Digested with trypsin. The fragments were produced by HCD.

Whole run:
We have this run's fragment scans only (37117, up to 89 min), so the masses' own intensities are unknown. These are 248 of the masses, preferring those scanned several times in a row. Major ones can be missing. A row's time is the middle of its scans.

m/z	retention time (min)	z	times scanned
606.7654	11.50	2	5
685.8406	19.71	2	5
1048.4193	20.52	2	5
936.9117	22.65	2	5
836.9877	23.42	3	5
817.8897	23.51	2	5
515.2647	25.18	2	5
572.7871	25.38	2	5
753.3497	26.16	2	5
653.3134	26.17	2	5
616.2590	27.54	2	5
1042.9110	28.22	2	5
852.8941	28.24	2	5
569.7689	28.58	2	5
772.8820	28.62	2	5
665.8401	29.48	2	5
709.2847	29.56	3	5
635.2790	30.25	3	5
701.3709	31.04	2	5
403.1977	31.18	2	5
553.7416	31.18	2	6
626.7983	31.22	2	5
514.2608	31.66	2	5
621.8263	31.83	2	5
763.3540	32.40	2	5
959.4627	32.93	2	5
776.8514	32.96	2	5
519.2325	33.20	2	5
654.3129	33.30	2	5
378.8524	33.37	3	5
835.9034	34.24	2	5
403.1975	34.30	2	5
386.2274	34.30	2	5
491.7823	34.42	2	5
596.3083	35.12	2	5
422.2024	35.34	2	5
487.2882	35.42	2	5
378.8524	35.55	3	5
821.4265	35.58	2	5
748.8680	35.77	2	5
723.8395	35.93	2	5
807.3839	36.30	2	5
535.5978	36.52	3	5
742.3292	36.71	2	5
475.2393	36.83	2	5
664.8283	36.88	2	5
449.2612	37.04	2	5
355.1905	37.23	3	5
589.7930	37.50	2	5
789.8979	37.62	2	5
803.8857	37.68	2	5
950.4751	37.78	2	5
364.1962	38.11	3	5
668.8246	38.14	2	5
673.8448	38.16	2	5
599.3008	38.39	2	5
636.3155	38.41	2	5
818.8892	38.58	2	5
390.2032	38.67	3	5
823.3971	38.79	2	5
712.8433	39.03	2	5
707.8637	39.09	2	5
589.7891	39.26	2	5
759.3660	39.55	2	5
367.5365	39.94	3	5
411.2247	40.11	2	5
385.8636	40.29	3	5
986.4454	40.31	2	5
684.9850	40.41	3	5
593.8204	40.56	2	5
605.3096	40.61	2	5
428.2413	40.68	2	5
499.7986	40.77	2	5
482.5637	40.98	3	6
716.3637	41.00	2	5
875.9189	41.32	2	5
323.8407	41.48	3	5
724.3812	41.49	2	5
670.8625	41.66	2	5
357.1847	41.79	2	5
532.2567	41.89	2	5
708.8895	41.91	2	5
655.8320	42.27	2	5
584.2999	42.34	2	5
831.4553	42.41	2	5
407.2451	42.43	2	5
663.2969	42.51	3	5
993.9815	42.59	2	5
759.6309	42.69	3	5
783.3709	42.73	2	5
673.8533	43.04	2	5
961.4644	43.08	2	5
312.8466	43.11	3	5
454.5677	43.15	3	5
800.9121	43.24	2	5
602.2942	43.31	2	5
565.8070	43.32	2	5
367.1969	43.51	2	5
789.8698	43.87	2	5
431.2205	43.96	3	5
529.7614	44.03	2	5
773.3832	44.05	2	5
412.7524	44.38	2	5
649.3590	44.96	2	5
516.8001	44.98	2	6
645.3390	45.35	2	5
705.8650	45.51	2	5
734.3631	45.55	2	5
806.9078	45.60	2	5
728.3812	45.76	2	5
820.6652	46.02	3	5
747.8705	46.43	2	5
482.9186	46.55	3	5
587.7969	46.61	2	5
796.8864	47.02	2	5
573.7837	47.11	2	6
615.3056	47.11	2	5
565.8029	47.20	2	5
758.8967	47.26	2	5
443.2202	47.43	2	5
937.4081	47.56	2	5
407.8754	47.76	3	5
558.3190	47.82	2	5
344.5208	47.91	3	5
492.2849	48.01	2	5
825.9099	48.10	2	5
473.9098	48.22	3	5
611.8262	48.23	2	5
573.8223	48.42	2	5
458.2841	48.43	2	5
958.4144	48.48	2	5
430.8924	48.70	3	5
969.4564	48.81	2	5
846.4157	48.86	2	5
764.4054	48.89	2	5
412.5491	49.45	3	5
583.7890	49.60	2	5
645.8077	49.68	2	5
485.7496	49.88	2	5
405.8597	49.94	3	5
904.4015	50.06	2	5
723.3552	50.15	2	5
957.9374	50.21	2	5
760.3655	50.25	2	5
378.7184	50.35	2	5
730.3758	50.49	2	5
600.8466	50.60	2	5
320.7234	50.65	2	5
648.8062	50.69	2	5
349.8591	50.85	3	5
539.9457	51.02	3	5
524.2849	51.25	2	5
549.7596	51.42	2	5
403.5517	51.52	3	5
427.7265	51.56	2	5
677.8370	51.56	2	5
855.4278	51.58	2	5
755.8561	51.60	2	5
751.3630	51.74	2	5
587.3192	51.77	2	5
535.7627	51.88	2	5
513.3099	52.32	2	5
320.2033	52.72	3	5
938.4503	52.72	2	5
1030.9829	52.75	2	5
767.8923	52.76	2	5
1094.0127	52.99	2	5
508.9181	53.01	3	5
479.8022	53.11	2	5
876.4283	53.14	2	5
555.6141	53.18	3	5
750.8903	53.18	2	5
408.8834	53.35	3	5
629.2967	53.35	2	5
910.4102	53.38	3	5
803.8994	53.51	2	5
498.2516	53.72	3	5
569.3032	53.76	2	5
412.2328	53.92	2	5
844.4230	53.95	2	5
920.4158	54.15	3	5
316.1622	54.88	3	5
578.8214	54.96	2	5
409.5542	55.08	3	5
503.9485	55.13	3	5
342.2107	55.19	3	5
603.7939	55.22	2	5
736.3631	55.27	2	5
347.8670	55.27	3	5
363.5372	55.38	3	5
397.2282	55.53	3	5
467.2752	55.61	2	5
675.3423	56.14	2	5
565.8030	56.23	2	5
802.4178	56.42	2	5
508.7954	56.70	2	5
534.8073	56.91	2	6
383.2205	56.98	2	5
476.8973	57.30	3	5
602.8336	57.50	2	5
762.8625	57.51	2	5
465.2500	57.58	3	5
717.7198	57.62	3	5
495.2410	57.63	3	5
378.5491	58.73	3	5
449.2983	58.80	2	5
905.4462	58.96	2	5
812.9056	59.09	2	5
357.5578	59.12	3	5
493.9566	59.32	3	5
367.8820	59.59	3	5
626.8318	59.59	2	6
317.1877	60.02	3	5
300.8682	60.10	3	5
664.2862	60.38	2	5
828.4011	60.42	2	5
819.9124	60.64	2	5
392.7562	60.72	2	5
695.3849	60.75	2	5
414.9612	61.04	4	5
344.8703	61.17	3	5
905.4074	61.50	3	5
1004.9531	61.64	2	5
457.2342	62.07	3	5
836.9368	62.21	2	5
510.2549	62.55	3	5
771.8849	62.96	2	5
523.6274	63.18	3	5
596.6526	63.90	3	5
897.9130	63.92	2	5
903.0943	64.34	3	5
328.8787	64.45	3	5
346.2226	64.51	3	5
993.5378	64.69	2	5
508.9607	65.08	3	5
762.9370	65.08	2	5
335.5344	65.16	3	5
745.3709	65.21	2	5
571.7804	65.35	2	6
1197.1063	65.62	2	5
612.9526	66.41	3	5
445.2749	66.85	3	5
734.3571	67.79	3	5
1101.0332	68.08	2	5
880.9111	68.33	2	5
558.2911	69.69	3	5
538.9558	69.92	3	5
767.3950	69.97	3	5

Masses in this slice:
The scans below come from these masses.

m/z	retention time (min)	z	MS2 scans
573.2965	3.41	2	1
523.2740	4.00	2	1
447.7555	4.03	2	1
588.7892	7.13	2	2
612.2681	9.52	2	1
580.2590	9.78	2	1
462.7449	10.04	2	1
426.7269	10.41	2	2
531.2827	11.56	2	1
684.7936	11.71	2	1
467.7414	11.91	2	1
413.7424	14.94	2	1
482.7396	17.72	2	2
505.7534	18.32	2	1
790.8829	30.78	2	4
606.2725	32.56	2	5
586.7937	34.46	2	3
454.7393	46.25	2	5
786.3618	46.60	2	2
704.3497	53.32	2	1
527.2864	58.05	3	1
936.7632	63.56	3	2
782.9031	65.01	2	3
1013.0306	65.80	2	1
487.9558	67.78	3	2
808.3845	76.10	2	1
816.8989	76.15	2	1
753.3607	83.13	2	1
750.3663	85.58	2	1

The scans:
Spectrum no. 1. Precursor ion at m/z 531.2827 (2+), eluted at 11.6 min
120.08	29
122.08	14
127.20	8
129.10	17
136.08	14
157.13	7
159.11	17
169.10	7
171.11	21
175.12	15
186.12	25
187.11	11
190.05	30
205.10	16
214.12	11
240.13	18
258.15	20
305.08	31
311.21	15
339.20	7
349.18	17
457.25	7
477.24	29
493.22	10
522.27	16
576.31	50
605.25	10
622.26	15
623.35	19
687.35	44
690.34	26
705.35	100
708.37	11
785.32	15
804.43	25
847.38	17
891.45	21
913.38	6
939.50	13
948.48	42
Explained peaks:
- y1, 175.12
- y3, 349.18
- y4, 477.24
- y5, 576.31
- y6, 705.35
- y7, 804.43
- y8, 891.45
- y9, 948.48
- b2, 171.11
- b3, 258.15
- y6-H2O, 687.35
- b3-H2O, 240.13
- b4-H2O, 339.20
- SV-CO internal, 159.11
- SV-H2O internal, 169.10
- SV internal, 187.11
Call: LGSVEVQSSR - confident, 99%

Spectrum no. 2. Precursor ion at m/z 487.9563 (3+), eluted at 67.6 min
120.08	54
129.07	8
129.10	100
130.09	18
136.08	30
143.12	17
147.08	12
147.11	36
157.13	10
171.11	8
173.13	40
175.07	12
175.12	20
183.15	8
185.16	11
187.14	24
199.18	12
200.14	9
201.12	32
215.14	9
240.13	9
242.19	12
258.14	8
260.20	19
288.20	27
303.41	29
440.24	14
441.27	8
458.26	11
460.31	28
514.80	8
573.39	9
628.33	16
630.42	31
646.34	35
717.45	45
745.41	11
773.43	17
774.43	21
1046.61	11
Explained peaks:
- y1, 147.11
- y2, 260.20
- y3(2+), 187.14
- y4, 460.31
- y5, 573.39
- y6, 630.42
- y7, 717.45
- y10, 1046.61
- b2, 175.07
- b6, 646.34
- b7, 745.41
- y1-H2O, 129.10
- y1-NH3, 130.09
- y2-H2O, 242.19
- y10-H2O(2+), 514.80
- b6-H2O, 628.33
- a2, 147.08
- SGI-H2O internal, 240.13
- SGI internal, 258.14
- KTEV internal, 458.26
Call: SSLKTEVSGISLIK - confident, 99%

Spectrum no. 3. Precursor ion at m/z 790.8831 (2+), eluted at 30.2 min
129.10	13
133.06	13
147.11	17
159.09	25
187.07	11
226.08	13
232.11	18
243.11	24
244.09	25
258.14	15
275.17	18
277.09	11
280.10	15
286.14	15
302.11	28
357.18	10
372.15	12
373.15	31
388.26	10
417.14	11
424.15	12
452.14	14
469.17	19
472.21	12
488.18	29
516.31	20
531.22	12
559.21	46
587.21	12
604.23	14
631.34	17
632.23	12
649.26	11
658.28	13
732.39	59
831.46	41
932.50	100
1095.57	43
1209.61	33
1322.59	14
Explained peaks:
- y1, 147.11
- y2, 275.17
- y3, 388.26
- y4, 516.31
- y5, 631.34
- y6, 732.39
- y7, 831.46
- y8, 932.50
- y9, 1095.57
- y10, 1209.61
- b3, 243.11
- b4, 372.15
- b6, 649.26
- y1-H2O, 129.10
- y2-NH3, 258.14
- b3-NH3, 226.08
- b5-NH3, 469.17
- b6-NH3, 632.23
- NE internal, 244.09
- DQI internal, 357.18
Call: AGNENYTVTDQIQK - confident, 99%

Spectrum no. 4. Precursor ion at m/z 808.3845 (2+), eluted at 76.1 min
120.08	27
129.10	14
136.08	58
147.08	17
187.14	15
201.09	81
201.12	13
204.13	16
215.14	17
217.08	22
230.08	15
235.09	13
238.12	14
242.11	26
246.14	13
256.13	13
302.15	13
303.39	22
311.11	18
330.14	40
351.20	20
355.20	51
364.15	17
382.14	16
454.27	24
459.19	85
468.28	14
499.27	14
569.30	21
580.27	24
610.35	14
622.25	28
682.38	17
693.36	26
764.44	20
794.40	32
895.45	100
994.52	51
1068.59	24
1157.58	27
Explained peaks:
- y2, 204.13
- y3, 351.20
- y5, 580.27
- y6, 693.36
- y7, 794.40
- y8, 895.45
- y9, 994.52
- y10, 1157.58
- b3, 330.14
- b4, 459.19
- b5, 622.25
- y1-H2O, 129.10
- a3, 302.15
- TL-CO internal, 187.14
- AE internal, 201.09
- VT internal, 201.12
- TL internal, 215.14
- AEY internal, 364.15
- Imm-F, 120.08
- Imm-Y, 136.08
Call: (-17.03)-QFAEYVTTLNDFGK - confident, 99%

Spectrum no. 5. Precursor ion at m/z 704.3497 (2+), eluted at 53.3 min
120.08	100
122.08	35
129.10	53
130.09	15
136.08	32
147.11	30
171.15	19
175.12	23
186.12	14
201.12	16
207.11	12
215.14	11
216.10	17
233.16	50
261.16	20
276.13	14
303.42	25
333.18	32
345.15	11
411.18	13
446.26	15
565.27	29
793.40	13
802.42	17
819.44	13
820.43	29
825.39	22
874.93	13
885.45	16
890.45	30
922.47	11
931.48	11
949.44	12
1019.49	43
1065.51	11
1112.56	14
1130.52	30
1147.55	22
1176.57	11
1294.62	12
Explained peaks:
- y1, 147.11
- y3, 333.18
- y4, 446.26
- y8, 890.45
- y9, 1019.49
- y10, 1147.55
- y11, 1294.62
- b2, 261.16
- y1-H2O, 129.10
- y1-NH3, 130.09
- y10-NH3, 1130.52
- y10-H2O(2+), 565.27
- a2, 233.16
- FQ internal, 276.13
- Imm-F, 120.08
Call: IFQESDELIGEK - probable, 90%

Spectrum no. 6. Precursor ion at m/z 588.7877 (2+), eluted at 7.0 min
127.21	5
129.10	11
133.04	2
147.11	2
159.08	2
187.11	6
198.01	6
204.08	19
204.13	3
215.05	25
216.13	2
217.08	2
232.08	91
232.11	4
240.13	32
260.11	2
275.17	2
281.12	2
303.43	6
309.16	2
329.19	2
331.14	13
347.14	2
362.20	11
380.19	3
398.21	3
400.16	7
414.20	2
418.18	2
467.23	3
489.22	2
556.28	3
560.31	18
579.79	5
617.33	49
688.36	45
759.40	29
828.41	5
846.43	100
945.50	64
Explained peaks:
- y1, 147.11
- y2, 204.13
- y3, 275.17
- y4, 362.20
- y6, 560.31
- y7, 617.33
- y8, 688.36
- y9, 759.40
- y10, 846.43
- y11, 945.50
- b2, 232.08
- b3, 331.14
- b4, 418.18
- y1-H2O, 129.10
- y2-NH3, 187.11
- y10-H2O, 828.41
- b4-H2O, 400.16
- a2, 204.08
- parent-H2O(2+), 579.79
- SA internal, 159.08
- C(+57.02)V-CO internal, 232.11
- C(+57.02)V internal, 260.11
- C(+57.02)VS internal, 347.14
- PTSAG internal, 414.20
- Imm-C(cam), 133.04
Call: AC(+57.02)VSAAGPTSAGK - likely, 75%; something else - unlikely, 25%

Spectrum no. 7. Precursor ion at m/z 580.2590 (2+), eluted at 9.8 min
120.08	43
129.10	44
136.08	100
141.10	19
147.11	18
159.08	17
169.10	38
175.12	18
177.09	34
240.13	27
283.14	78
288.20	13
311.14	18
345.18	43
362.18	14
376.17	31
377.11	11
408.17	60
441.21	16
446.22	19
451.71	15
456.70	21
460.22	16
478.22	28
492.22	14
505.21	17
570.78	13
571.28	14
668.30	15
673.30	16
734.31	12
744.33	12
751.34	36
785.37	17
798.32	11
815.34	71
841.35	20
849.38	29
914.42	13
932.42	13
Explained peaks:
- y2, 177.09
- y4, 345.18
- y5, 492.22
- y8, 849.38
- b2, 311.14
- b5, 668.30
- b6, 815.34
- b6(2+), 408.17
- b7(2+), 456.70
- y2-H2O, 159.08
- y8-CH4SO, 785.37
- b6-CH4SO, 751.34
- b6-NH3, 798.32
- a2, 283.14
- PA-CO internal, 141.10
- PA internal, 169.10
- PAA internal, 240.13
- DNM(+15.99) internal, 377.11
- KDNM(+15.99) internal, 505.21
- Imm-F, 120.08
- Imm-Y, 136.08
Call: YFKDNM(+15.99)PAAS - confident, 99%

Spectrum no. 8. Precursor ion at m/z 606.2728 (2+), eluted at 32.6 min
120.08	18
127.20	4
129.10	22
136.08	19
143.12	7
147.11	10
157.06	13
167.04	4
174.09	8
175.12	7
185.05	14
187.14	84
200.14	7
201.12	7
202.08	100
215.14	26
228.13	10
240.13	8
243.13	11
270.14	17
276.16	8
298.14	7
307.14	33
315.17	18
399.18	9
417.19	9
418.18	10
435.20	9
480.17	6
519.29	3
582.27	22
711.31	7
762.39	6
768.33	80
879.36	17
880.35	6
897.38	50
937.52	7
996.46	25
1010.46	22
Explained peaks:
- y1, 147.11
- y2, 307.14
- y3, 435.20
- y4, 582.27
- y5, 711.31
- y6, 768.33
- y7, 897.38
- y8, 1010.46
- b2, 202.08
- b3, 315.17
- y1-H2O, 129.10
- y3-H2O, 417.19
- y3-NH3, 418.18
- y7-H2O, 879.36
- y7-NH3, 880.35
- b2-NH3, 185.05
- b3-NH3, 298.14
- a2, 174.09
- NL-CO internal, 200.14
- LE-CO internal, 215.14
- NL internal, 228.13
- LE internal, 243.13
- Imm-F, 120.08
Call: SNLEGEFQC(+57.02)K - confident, 99%

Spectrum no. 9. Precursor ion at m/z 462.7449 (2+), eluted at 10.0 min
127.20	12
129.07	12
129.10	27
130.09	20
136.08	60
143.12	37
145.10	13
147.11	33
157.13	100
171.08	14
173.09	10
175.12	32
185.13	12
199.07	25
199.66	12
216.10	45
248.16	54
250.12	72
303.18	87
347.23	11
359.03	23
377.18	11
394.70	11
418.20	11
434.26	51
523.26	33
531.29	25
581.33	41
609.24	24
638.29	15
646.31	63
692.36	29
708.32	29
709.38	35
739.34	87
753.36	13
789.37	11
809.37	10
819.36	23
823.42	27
Explained peaks:
- y1, 147.11
- y2, 248.16
- y3, 347.23
- y4, 434.26
- y5, 581.33
- y6, 709.38
- y7, 823.42
- b2, 216.10
- y1-H2O, 129.10
- y1-NH3, 130.09
- y6-NH3, 692.36
- b2-NH3, 199.07
Call: TNQFSVTK - confident, 99%

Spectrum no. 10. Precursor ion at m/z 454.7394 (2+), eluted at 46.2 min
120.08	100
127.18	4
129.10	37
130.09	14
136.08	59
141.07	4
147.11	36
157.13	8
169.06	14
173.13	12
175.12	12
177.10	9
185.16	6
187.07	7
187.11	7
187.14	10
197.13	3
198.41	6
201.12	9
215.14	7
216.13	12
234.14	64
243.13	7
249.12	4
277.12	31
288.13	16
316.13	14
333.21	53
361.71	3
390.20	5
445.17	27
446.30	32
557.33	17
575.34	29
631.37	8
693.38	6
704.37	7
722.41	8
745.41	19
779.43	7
Explained peaks:
- y1, 147.11
- y2, 234.14
- y3, 333.21
- y4, 446.30
- y5, 575.34
- y6, 722.41
- y6(2+), 361.71
- y7, 779.43
- b2, 187.07
- y1-H2O, 129.10
- y1-NH3, 130.09
- y2-H2O, 216.13
- y4-NH3(2+), 215.14
- y5-H2O, 557.33
- b2-H2O, 169.06
- b3-H2O, 316.13
- b4-H2O, 445.17
- VS internal, 187.11
- EI internal, 243.13
- FE-CO internal, 249.12
- FE internal, 277.12
- FEI internal, 390.20
- Imm-F, 120.08
Call: EGFEIVSK - confident, 99%

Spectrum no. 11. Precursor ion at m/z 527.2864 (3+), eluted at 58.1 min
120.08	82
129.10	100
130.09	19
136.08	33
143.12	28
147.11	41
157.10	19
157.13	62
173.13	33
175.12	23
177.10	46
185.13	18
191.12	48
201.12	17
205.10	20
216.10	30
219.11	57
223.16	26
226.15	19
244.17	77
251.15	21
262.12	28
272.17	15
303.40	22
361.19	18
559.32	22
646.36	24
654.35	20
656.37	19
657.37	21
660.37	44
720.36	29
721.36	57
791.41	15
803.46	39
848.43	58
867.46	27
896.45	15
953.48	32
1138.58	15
Explained peaks:
- y1, 147.11
- y5, 654.35
- y7, 867.46
- y10, 1138.58
- b2, 201.12
- y1-H2O, 129.10
- y1-NH3, 130.09
- a2, 173.13
- Imm-Y, 136.08
Call: LSQLDGVNVDTYKK - probable, 90%

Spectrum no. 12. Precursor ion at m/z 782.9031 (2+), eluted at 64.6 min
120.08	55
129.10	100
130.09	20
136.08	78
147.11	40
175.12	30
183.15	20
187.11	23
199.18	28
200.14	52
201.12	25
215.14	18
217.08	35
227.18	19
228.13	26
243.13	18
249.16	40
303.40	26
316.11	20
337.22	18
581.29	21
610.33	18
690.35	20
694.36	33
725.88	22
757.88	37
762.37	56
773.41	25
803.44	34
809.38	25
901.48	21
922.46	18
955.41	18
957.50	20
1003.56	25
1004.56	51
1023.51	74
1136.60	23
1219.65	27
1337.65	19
Explained peaks:
- y1, 147.11
- y11, 1337.65
- y12(2+), 725.88
- b2, 228.13
- y1-H2O, 129.10
- y1-NH3, 130.09
- b9-H2O, 1023.51
- a2, 200.14
- Imm-F, 120.08
Call: NLNEENTILEFTK - probable, 90%

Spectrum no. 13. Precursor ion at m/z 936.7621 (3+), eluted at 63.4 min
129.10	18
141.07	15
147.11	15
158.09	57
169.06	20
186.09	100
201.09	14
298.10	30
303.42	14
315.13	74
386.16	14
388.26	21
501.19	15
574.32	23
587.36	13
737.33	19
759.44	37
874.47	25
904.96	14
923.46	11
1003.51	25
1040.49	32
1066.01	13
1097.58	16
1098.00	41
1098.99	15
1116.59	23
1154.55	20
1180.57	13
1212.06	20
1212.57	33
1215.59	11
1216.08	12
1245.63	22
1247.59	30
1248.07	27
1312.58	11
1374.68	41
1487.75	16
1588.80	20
Explained peaks:
- y1, 147.11
- y3, 388.26
- y5, 574.32
- y7, 759.44
- y8, 874.47
- y9, 1003.51
- y10, 1116.59
- y11, 1245.63
- y12, 1374.68
- y13, 1487.75
- y14, 1588.80
- y16(2+), 923.46
- y18(2+), 1040.49
- y19(2+), 1098.00
- y20(2+), 1154.55
- y21(2+), 1212.06
- y22(2+), 1247.59
- b2, 186.09
- b3, 315.13
- b4, 386.16
- b5, 501.19
- y1-H2O, 129.10
- y19-CH4SO(2+), 1066.01
- b2-NH3, 169.06
- b3-NH3, 298.10
- a2, 158.09
- AE internal, 201.09
- y21(2+) M+1, 1212.57
Call: NAEADLDSM(+15.99)QETIEELEDGKADLQK - confident, 99%

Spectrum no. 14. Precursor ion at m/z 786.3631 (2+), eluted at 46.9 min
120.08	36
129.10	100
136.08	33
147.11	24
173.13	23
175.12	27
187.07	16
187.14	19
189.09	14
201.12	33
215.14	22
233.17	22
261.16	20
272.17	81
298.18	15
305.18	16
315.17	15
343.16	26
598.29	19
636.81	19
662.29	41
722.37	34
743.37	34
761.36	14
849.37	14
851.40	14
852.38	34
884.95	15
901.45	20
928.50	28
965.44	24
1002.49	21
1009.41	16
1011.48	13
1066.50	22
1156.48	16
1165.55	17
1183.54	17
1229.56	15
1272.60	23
Explained peaks:
- y1, 175.12
- y5, 662.29
- y6, 761.36
- y8, 965.44
- y9, 1066.50
- y10, 1229.56
- b4, 343.16
- y5-CH4SO, 598.29
- y8-CH4SO, 901.45
- y9-CH4SO, 1002.49
- a4, 315.17
- Imm-F, 120.08
- Imm-Y, 136.08
Call: AAGE(+14.02)YTGFVPDM(+15.99)QR - unlikely, 35%; something else - likely, 65%

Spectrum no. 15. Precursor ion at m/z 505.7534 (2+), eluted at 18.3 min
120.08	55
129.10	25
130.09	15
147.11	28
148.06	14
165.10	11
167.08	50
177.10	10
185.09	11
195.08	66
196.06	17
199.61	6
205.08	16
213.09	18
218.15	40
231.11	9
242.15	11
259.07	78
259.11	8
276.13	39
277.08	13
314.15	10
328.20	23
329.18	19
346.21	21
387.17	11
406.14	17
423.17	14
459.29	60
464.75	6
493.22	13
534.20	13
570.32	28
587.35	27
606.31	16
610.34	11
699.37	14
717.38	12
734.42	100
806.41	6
Explained peaks:
- y1, 147.11
- y2, 218.15
- y3, 346.21
- y4, 459.29
- y5, 587.35
- y6, 734.42
- b2, 277.08
- y1-H2O, 129.10
- y1-NH3, 130.09
- y3-H2O, 328.20
- y3-NH3, 329.18
- y5-NH3, 570.32
- b2-CH4SO, 213.09
- b2-H2O, 259.07
- b3-H2O, 406.14
- b4-H2O, 534.20
- QL internal, 242.15
- FQ internal, 276.13
- M(+15.99)FQ internal, 423.17
- Imm-F, 120.08
Call: EM(+15.99)FQLQAK - confident, 99%

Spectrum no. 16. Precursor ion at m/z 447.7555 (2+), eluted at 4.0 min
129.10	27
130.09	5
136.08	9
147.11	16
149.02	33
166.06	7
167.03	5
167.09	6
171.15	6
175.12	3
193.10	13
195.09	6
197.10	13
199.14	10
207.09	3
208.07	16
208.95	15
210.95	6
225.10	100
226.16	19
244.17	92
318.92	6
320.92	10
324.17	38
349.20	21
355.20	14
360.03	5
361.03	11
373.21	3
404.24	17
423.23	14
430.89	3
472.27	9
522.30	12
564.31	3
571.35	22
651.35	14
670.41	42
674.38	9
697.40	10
Explained peaks:
- y1, 147.11
- y2, 244.17
- y3, 373.21
- y5, 571.35
- y6, 670.41
- y7(2+), 404.24
- b2, 225.10
- b3, 324.17
- b4, 423.23
- b5, 522.30
- b6, 651.35
- y1-H2O, 129.10
- y1-NH3, 130.09
- y2-H2O, 226.16
- y3-H2O, 355.20
- b2-H2O, 207.09
- a2, 197.10
- VV-CO internal, 171.15
- VV internal, 199.14
Call: SHVVVEPK - confident, 99%

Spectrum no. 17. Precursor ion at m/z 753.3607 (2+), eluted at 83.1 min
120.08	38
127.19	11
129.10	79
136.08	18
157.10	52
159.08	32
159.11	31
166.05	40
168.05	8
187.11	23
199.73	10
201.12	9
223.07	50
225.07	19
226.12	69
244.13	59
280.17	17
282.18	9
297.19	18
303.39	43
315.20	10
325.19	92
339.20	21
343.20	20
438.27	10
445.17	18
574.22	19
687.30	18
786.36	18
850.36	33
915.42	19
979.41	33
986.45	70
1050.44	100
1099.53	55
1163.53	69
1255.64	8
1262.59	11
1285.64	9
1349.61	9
Explained peaks:
- y1, 166.05
- y2, 223.07
- y5, 574.22
- y6, 687.30
- y7, 850.36
- y8, 979.41
- y9, 1050.44
- y10, 1163.53
- y11, 1262.59
- b2, 157.10
- b3, 244.13
- b4, 343.20
- y2-CH4SO, 159.08
- y7-CH4SO, 786.36
- y9-CH4SO, 986.45
- y10-CH4SO, 1099.53
- b3-H2O, 226.12
- b4-H2O, 325.19
- b5-H2O, 438.27
- a2, 129.10
- a4, 315.20
- VS-CO internal, 159.11
- VS internal, 187.11
- SL internal, 201.12
- Imm-Y, 136.08
Call: GVSVIAEYLESLGM(+15.99), carrying a sodium ion in place of a proton (+21.982 Da) at an undetermined site - probable, 90%

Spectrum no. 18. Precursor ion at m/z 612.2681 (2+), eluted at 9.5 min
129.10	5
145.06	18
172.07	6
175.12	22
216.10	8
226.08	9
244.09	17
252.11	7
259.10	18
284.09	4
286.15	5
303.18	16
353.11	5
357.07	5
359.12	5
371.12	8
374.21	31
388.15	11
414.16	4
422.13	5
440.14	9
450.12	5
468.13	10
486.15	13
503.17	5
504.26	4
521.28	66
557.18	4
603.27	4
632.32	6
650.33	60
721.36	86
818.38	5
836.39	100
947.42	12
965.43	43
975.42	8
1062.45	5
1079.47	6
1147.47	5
Explained peaks:
- y1, 175.12
- y2, 303.18
- y3, 374.21
- y4, 521.28
- y5, 650.33
- y6, 721.36
- y7, 836.39
- y8, 965.43
- y9, 1079.47
- b2, 145.06
- b3, 259.10
- b4, 388.15
- b5, 503.17
- y2-NH3, 286.15
- y4-NH3, 504.26
- y5-H2O, 632.32
- y7-H2O, 818.38
- y8-H2O, 947.42
- y9-NH3, 1062.45
- b4-NH3, 371.12
- b5-NH3, 486.15
- b6-NH3, 557.18
- GN internal, 172.07
- NE-CO internal, 216.10
- NE-H2O internal, 226.08
- NE internal, 244.09
- NED internal, 359.12
Call: SGNEDAEFAQR - confident, 99%

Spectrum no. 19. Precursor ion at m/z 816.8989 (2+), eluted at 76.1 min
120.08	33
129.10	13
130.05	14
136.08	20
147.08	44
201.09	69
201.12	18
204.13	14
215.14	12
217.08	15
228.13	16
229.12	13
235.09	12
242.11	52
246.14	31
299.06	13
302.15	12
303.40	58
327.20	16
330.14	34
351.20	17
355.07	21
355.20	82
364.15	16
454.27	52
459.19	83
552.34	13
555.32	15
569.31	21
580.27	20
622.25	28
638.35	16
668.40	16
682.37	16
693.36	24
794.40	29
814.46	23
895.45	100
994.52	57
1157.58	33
Against scan 4, this peptide measures about 17.03 Da heavier. Shared peaks include that scan's y2, y3, y5, y6, y7, y8, y9 and y10.
Explained peaks:
- y2, 204.13
- y3, 351.20
- y5, 580.27
- y6, 693.36
- y7, 794.40
- y8, 895.45
- y9, 994.52
- y10, 1157.58
- y1-H2O, 129.10
- b4-NH3, 459.19
- b5-NH3, 622.25
- AE internal, 201.09
- VT internal, 201.12
- TL internal, 215.14
- LN internal, 228.13
- Imm-F, 120.08
- Imm-Y, 136.08
Call: QFAEYVTTLNDFGK - confident, 99%

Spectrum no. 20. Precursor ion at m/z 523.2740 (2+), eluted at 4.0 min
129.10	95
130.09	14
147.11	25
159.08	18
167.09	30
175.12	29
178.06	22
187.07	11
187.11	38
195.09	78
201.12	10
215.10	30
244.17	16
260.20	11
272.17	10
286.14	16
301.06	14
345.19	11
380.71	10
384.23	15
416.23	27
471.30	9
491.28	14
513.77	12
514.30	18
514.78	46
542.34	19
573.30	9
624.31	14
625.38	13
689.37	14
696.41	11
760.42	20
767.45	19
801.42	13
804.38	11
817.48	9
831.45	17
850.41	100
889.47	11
Explained peaks:
- y1, 175.12
- y2, 272.17
- y4, 471.30
- y5, 542.34
- y6, 689.37
- y6(2+), 345.19
- y7, 760.42
- y7(2+), 380.71
- y8, 831.45
- y8(2+), 416.23
- b2, 215.10
- b3, 286.14
- y6-CH4SO, 625.38
- y7-CH4SO, 696.41
- y8-CH4SO, 767.45
- y8-CH4SO(2+), 384.23
- a2, 187.11
- parent-CH4SO(2+), 491.28
Call: DVAAM(+15.99)AAKPR - probable, 90%

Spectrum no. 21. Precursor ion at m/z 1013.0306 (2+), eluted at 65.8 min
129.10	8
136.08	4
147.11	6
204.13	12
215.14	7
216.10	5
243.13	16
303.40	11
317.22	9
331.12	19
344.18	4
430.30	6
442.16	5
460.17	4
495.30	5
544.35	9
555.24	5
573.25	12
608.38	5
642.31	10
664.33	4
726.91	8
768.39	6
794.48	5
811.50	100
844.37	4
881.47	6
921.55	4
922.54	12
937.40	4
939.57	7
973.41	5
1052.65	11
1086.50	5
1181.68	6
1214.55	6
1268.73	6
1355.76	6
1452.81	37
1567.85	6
Explained peaks:
- y1, 147.11
- y2, 204.13
- y3, 317.22
- y4, 430.30
- y5, 544.35
- y8, 811.50
- y9, 939.57
- y10, 1052.65
- y11, 1181.68
- y12, 1268.73
- y13, 1355.76
- y14, 1452.81
- y14(2+), 726.91
- y15, 1567.85
- b2, 243.13
- b3, 344.18
- b5, 573.25
- b8, 844.37
- b9, 973.41
- b10, 1086.50
- b11, 1214.55
- y1-H2O, 129.10
- y8-NH3, 794.48
- y9-NH3, 922.54
- b5-H2O, 555.24
- a2, 215.14
- TN internal, 216.10
- TND internal, 331.12
- ETND internal, 460.17
- PGLNL internal, 495.30
- PGLNLL internal, 608.38
- PSSELQ internal, 642.31
Call: IETNDPSSELQPGLNLLGK - confident, 99%

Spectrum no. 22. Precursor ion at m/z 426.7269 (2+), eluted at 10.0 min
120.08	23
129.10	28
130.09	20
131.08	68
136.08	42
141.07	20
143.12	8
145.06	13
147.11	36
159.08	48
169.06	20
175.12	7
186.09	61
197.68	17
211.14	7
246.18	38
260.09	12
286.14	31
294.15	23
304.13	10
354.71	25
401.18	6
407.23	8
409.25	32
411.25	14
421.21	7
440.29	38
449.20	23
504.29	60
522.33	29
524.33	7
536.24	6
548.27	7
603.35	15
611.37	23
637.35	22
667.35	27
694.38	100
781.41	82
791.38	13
Explained peaks:
- y1, 147.11
- y2, 246.18
- y3, 409.25
- y4, 522.33
- y5, 637.35
- y6, 694.38
- y7, 781.41
- b2, 159.08
- y1-H2O, 129.10
- y1-NH3, 130.09
- b2-H2O, 141.07
- a2, 131.08
- SG internal, 145.06
- SGD internal, 260.09
- GDI internal, 286.14
- GDIY internal, 449.20
- Imm-Y, 136.08
Call: ASGDIYVK - confident, 99%

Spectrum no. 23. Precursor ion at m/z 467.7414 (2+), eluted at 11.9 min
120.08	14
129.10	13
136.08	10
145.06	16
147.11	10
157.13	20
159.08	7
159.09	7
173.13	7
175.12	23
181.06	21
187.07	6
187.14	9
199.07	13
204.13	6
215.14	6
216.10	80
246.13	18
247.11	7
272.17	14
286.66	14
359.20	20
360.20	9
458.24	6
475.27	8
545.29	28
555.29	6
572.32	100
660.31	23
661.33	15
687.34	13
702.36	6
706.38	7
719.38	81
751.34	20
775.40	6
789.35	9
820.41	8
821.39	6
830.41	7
Explained peaks:
- y1, 175.12
- y4, 475.27
- y5, 572.32
- y5(2+), 286.66
- y6, 719.38
- y6(2+), 360.20
- b2, 216.10
- y4-NH3, 458.24
- y5-NH3, 555.29
- y6-NH3, 702.36
- y7-NH3, 830.41
- b2-NH3, 199.07
- Imm-F, 120.08
Call: SQFPNSVR - likely, 75%; something else - unlikely, 25%
Another precursor seems to contribute: SGEDWSPR/2 at m/z 467.21, with b2 145.06, y2 272.17, y3 359.20, y4 545.29, y5 660.31, y6 789.35

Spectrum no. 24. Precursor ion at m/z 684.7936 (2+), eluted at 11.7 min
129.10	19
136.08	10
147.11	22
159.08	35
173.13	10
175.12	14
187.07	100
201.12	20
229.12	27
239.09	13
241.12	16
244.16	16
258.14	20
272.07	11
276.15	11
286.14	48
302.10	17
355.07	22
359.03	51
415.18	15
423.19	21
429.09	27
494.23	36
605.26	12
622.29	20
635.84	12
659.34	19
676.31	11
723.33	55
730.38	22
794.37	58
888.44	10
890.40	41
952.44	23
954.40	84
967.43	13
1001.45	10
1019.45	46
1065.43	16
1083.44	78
Explained peaks:
- y1, 147.11
- y2, 276.15
- y3, 423.19
- y4, 494.23
- y5, 622.29
- y6, 723.33
- y7, 794.37
- y8, 954.40
- y9, 1083.44
- b2, 187.07
- b3, 286.14
- b4, 415.18
- y1-H2O, 129.10
- y5-NH3, 605.26
- y6-CH4SO, 659.34
- y7-CH4SO, 730.38
- y8-CH4SO, 890.40
- y9-CH4SO, 1019.45
- y9-H2O, 1065.43
- a2, 159.08
- a3, 258.14
- VE-CO internal, 201.12
- VE internal, 229.12
Call: DAVEC(+57.02)ATQAM(+15.99)EK - confident, 99%

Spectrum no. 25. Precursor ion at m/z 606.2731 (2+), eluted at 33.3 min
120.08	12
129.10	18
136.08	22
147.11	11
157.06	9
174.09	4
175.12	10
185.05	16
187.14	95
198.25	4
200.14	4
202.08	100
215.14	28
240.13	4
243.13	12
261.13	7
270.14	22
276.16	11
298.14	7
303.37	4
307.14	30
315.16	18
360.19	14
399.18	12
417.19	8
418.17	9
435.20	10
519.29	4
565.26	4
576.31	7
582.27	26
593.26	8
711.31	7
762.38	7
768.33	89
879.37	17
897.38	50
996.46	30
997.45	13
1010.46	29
Same precursor as scan 8. The peaks in common include scan 8's y1, y2, y3, y4, y5, y6, y7 and y8.
Explained peaks:
- y1, 147.11
- y2, 307.14
- y3, 435.20
- y4, 582.27
- y5, 711.31
- y6, 768.33
- y7, 897.38
- y8, 1010.46
- b2, 202.08
- b3, 315.16
- y1-H2O, 129.10
- y3-H2O, 417.19
- y3-NH3, 418.17
- y7-H2O, 879.37
- b2-NH3, 185.05
- b3-NH3, 298.14
- a2, 174.09
- LE-CO internal, 215.14
- LE internal, 243.13
- Imm-F, 120.08
Call: SNLEGEFQC(+57.02)K - confident, 99%

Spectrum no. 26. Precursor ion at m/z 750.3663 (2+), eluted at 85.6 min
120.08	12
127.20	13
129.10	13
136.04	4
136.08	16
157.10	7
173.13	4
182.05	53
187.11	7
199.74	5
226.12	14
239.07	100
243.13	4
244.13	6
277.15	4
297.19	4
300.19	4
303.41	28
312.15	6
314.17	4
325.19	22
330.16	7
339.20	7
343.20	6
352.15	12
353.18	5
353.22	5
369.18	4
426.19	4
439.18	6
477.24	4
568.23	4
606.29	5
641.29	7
Relative to scan 17, this peptide measures about 5.99 Da lighter. Recurring here: that scan's b2, b3 and b4. Moved by the same mass: scan 17's y5 to 568.23.
Explained peaks:
- y1, 182.05
- y2, 239.07
- y3, 352.15
- y4, 439.18
- y5, 568.23
- b2, 157.10
- b3, 244.13
- b4, 343.20
- b3-H2O, 226.12
- b4-H2O, 325.19
- a2, 129.10
- VS internal, 187.11
- LE internal, 243.13
- YL internal, 277.15
- SVI internal, 300.19
- LES-H2O internal, 312.15
- IAE internal, 314.17
- LES internal, 330.16
- IAEY internal, 477.24
- Imm-Y, 136.08
Call: GVSVIAEYLESLGM(+31.99) - probable, 90%

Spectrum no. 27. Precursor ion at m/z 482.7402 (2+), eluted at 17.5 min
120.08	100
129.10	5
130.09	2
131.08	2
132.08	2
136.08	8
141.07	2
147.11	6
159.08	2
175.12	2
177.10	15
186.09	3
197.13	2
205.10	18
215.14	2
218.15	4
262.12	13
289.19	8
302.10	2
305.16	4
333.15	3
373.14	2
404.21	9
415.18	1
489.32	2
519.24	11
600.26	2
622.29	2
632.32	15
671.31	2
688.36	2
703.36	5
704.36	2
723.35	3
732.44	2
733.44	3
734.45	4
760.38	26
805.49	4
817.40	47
Explained peaks:
- y1, 147.11
- y2, 218.15
- y3, 289.19
- y4, 404.21
- y5, 519.24
- y6, 632.32
- y7, 703.36
- y8, 760.38
- y9, 817.40
- b2, 205.10
- b3, 262.12
- b4, 333.15
- y1-H2O, 129.10
- y1-NH3, 130.09
- a2, 177.10
- a4, 305.16
- GGA internal, 186.09
- DDA internal, 302.10
- DDAA internal, 373.14
- ALDD internal, 415.18
- Imm-F, 120.08
Call: FGGALDDAAK - confident, 99%

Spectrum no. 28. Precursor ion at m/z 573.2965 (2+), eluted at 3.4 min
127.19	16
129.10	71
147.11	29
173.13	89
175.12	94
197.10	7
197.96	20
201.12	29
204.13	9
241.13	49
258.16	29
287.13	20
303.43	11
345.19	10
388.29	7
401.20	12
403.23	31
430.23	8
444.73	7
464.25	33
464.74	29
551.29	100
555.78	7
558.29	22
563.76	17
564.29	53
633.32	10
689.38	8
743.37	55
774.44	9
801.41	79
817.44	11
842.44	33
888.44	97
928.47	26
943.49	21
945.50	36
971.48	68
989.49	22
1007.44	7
Explained peaks:
- y1, 175.12
- y3, 403.23
- y5, 633.32
- y7, 801.41
- y7(2+), 401.20
- y8, 888.44
- y8(2+), 444.73
- b2, 258.16
- b3, 345.19
- b7, 743.37
- b8, 842.44
- b9, 971.48
- y2-NH3, 287.13
- b2-NH3, 241.13
- a9, 943.49
- parent-H2O(2+), 564.29
Call: TRSPATEVER - confident, 99%

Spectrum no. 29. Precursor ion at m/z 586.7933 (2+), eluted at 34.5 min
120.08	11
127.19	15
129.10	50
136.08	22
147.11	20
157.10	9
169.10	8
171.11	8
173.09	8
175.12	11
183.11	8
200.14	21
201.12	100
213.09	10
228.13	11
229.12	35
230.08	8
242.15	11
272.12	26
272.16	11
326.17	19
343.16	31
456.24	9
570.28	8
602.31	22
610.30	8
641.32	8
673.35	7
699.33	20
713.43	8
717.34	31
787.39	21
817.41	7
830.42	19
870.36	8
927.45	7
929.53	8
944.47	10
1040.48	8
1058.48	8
Explained peaks:
- y1, 147.11
- y6, 717.34
- y7, 830.42
- y8, 944.47
- b2, 229.12
- b3, 343.16
- b4, 456.24
- y1-H2O, 129.10
- y6-H2O, 699.33
- y8-NH3, 927.45
- a2, 201.12
- LN-CO internal, 200.14
- LN internal, 228.13
Call: DLNLEPTNEK - likely, 80%; something else - unlikely, 20%

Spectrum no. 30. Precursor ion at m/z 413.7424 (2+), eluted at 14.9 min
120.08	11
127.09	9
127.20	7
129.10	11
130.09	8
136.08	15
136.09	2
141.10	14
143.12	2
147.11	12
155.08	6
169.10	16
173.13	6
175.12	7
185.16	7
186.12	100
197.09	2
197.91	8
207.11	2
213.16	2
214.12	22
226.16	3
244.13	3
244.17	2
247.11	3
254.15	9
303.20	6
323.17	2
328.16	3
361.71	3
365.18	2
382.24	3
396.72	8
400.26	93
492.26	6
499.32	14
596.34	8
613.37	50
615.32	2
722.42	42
Explained peaks:
- y1, 147.11
- y3, 303.20
- y4, 400.26
- y6, 613.37
- b2, 214.12
- b3, 328.16
- y1-H2O, 129.10
- y1-NH3, 130.09
- y4-H2O, 382.24
- y6-NH3, 596.34
- b2-NH3, 197.09
- a2, 186.12
- PG-CO internal, 127.09
- PG internal, 155.08
- VPG internal, 254.15
Call: NVNVPGVK - confident, 99%

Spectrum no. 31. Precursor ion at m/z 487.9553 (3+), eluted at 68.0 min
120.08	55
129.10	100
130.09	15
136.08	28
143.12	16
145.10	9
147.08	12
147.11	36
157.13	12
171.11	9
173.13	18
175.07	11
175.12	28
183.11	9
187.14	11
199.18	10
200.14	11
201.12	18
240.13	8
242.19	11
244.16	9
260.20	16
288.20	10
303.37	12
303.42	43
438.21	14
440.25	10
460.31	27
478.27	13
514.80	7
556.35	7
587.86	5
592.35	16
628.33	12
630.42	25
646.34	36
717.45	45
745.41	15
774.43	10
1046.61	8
Same precursor as scan 2 and at about the same time. Recurring here: scan 2's b7, y1, y2, y3(2+), y4, y6, y7 and y10.
Explained peaks:
- y1, 147.11
- y2, 260.20
- y3(2+), 187.14
- y4, 460.31
- y6, 630.42
- y7, 717.45
- y10, 1046.61
- y11(2+), 587.86
- b2, 175.07
- b6, 646.34
- b7, 745.41
- y1-H2O, 129.10
- y1-NH3, 130.09
- y2-H2O, 242.19
- y10-H2O(2+), 514.80
- b6-H2O, 628.33
- a2, 147.08
Call: SSLKTEVSGISLIK - confident, 99%

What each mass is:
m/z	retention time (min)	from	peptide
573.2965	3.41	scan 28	TRSPATEVER
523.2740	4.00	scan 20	DVAAM(+15.99)AAKPR
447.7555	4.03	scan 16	SHVVVEPK
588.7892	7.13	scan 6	AC(+57.02)VSAAGPTSAGK (uncertain)
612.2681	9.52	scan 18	SGNEDAEFAQR
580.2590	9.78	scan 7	YFKDNM(+15.99)PAAS
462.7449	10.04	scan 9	TNQFSVTK
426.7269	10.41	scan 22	ASGDIYVK
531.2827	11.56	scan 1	LGSVEVQSSR
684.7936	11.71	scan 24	DAVEC(+57.02)ATQAM(+15.99)EK
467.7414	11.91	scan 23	SQFPNSVR (uncertain)
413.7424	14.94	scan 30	NVNVPGVK
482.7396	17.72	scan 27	FGGALDDAAK
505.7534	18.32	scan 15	EM(+15.99)FQLQAK
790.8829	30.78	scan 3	AGNENYTVTDQIQK
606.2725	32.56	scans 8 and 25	SNLEGEFQC(+57.02)K
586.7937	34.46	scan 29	DLNLEPTNEK (uncertain)
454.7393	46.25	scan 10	EGFEIVSK
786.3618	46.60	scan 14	AAGE(+14.02)YTGFVPDM(+15.99)QR (only a guess)
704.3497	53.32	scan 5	IFQESDELIGEK
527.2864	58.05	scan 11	LSQLDGVNVDTYKK
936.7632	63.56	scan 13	NAEADLDSM(+15.99)QETIEELEDGKADLQK
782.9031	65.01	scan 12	NLNEENTILEFTK
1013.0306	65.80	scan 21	IETNDPSSELQPGLNLLGK
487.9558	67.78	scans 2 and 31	SSLKTEVSGISLIK
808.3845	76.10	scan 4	(-17.03)-QFAEYVTTLNDFGK
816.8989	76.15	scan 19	QFAEYVTTLNDFGK
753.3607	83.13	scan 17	GVSVIAEYLESLGM(+15.99) plus a sodium ion in place of a proton (+21.982 Da), site not determined
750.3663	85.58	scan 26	GVSVIAEYLESLGM(+31.99)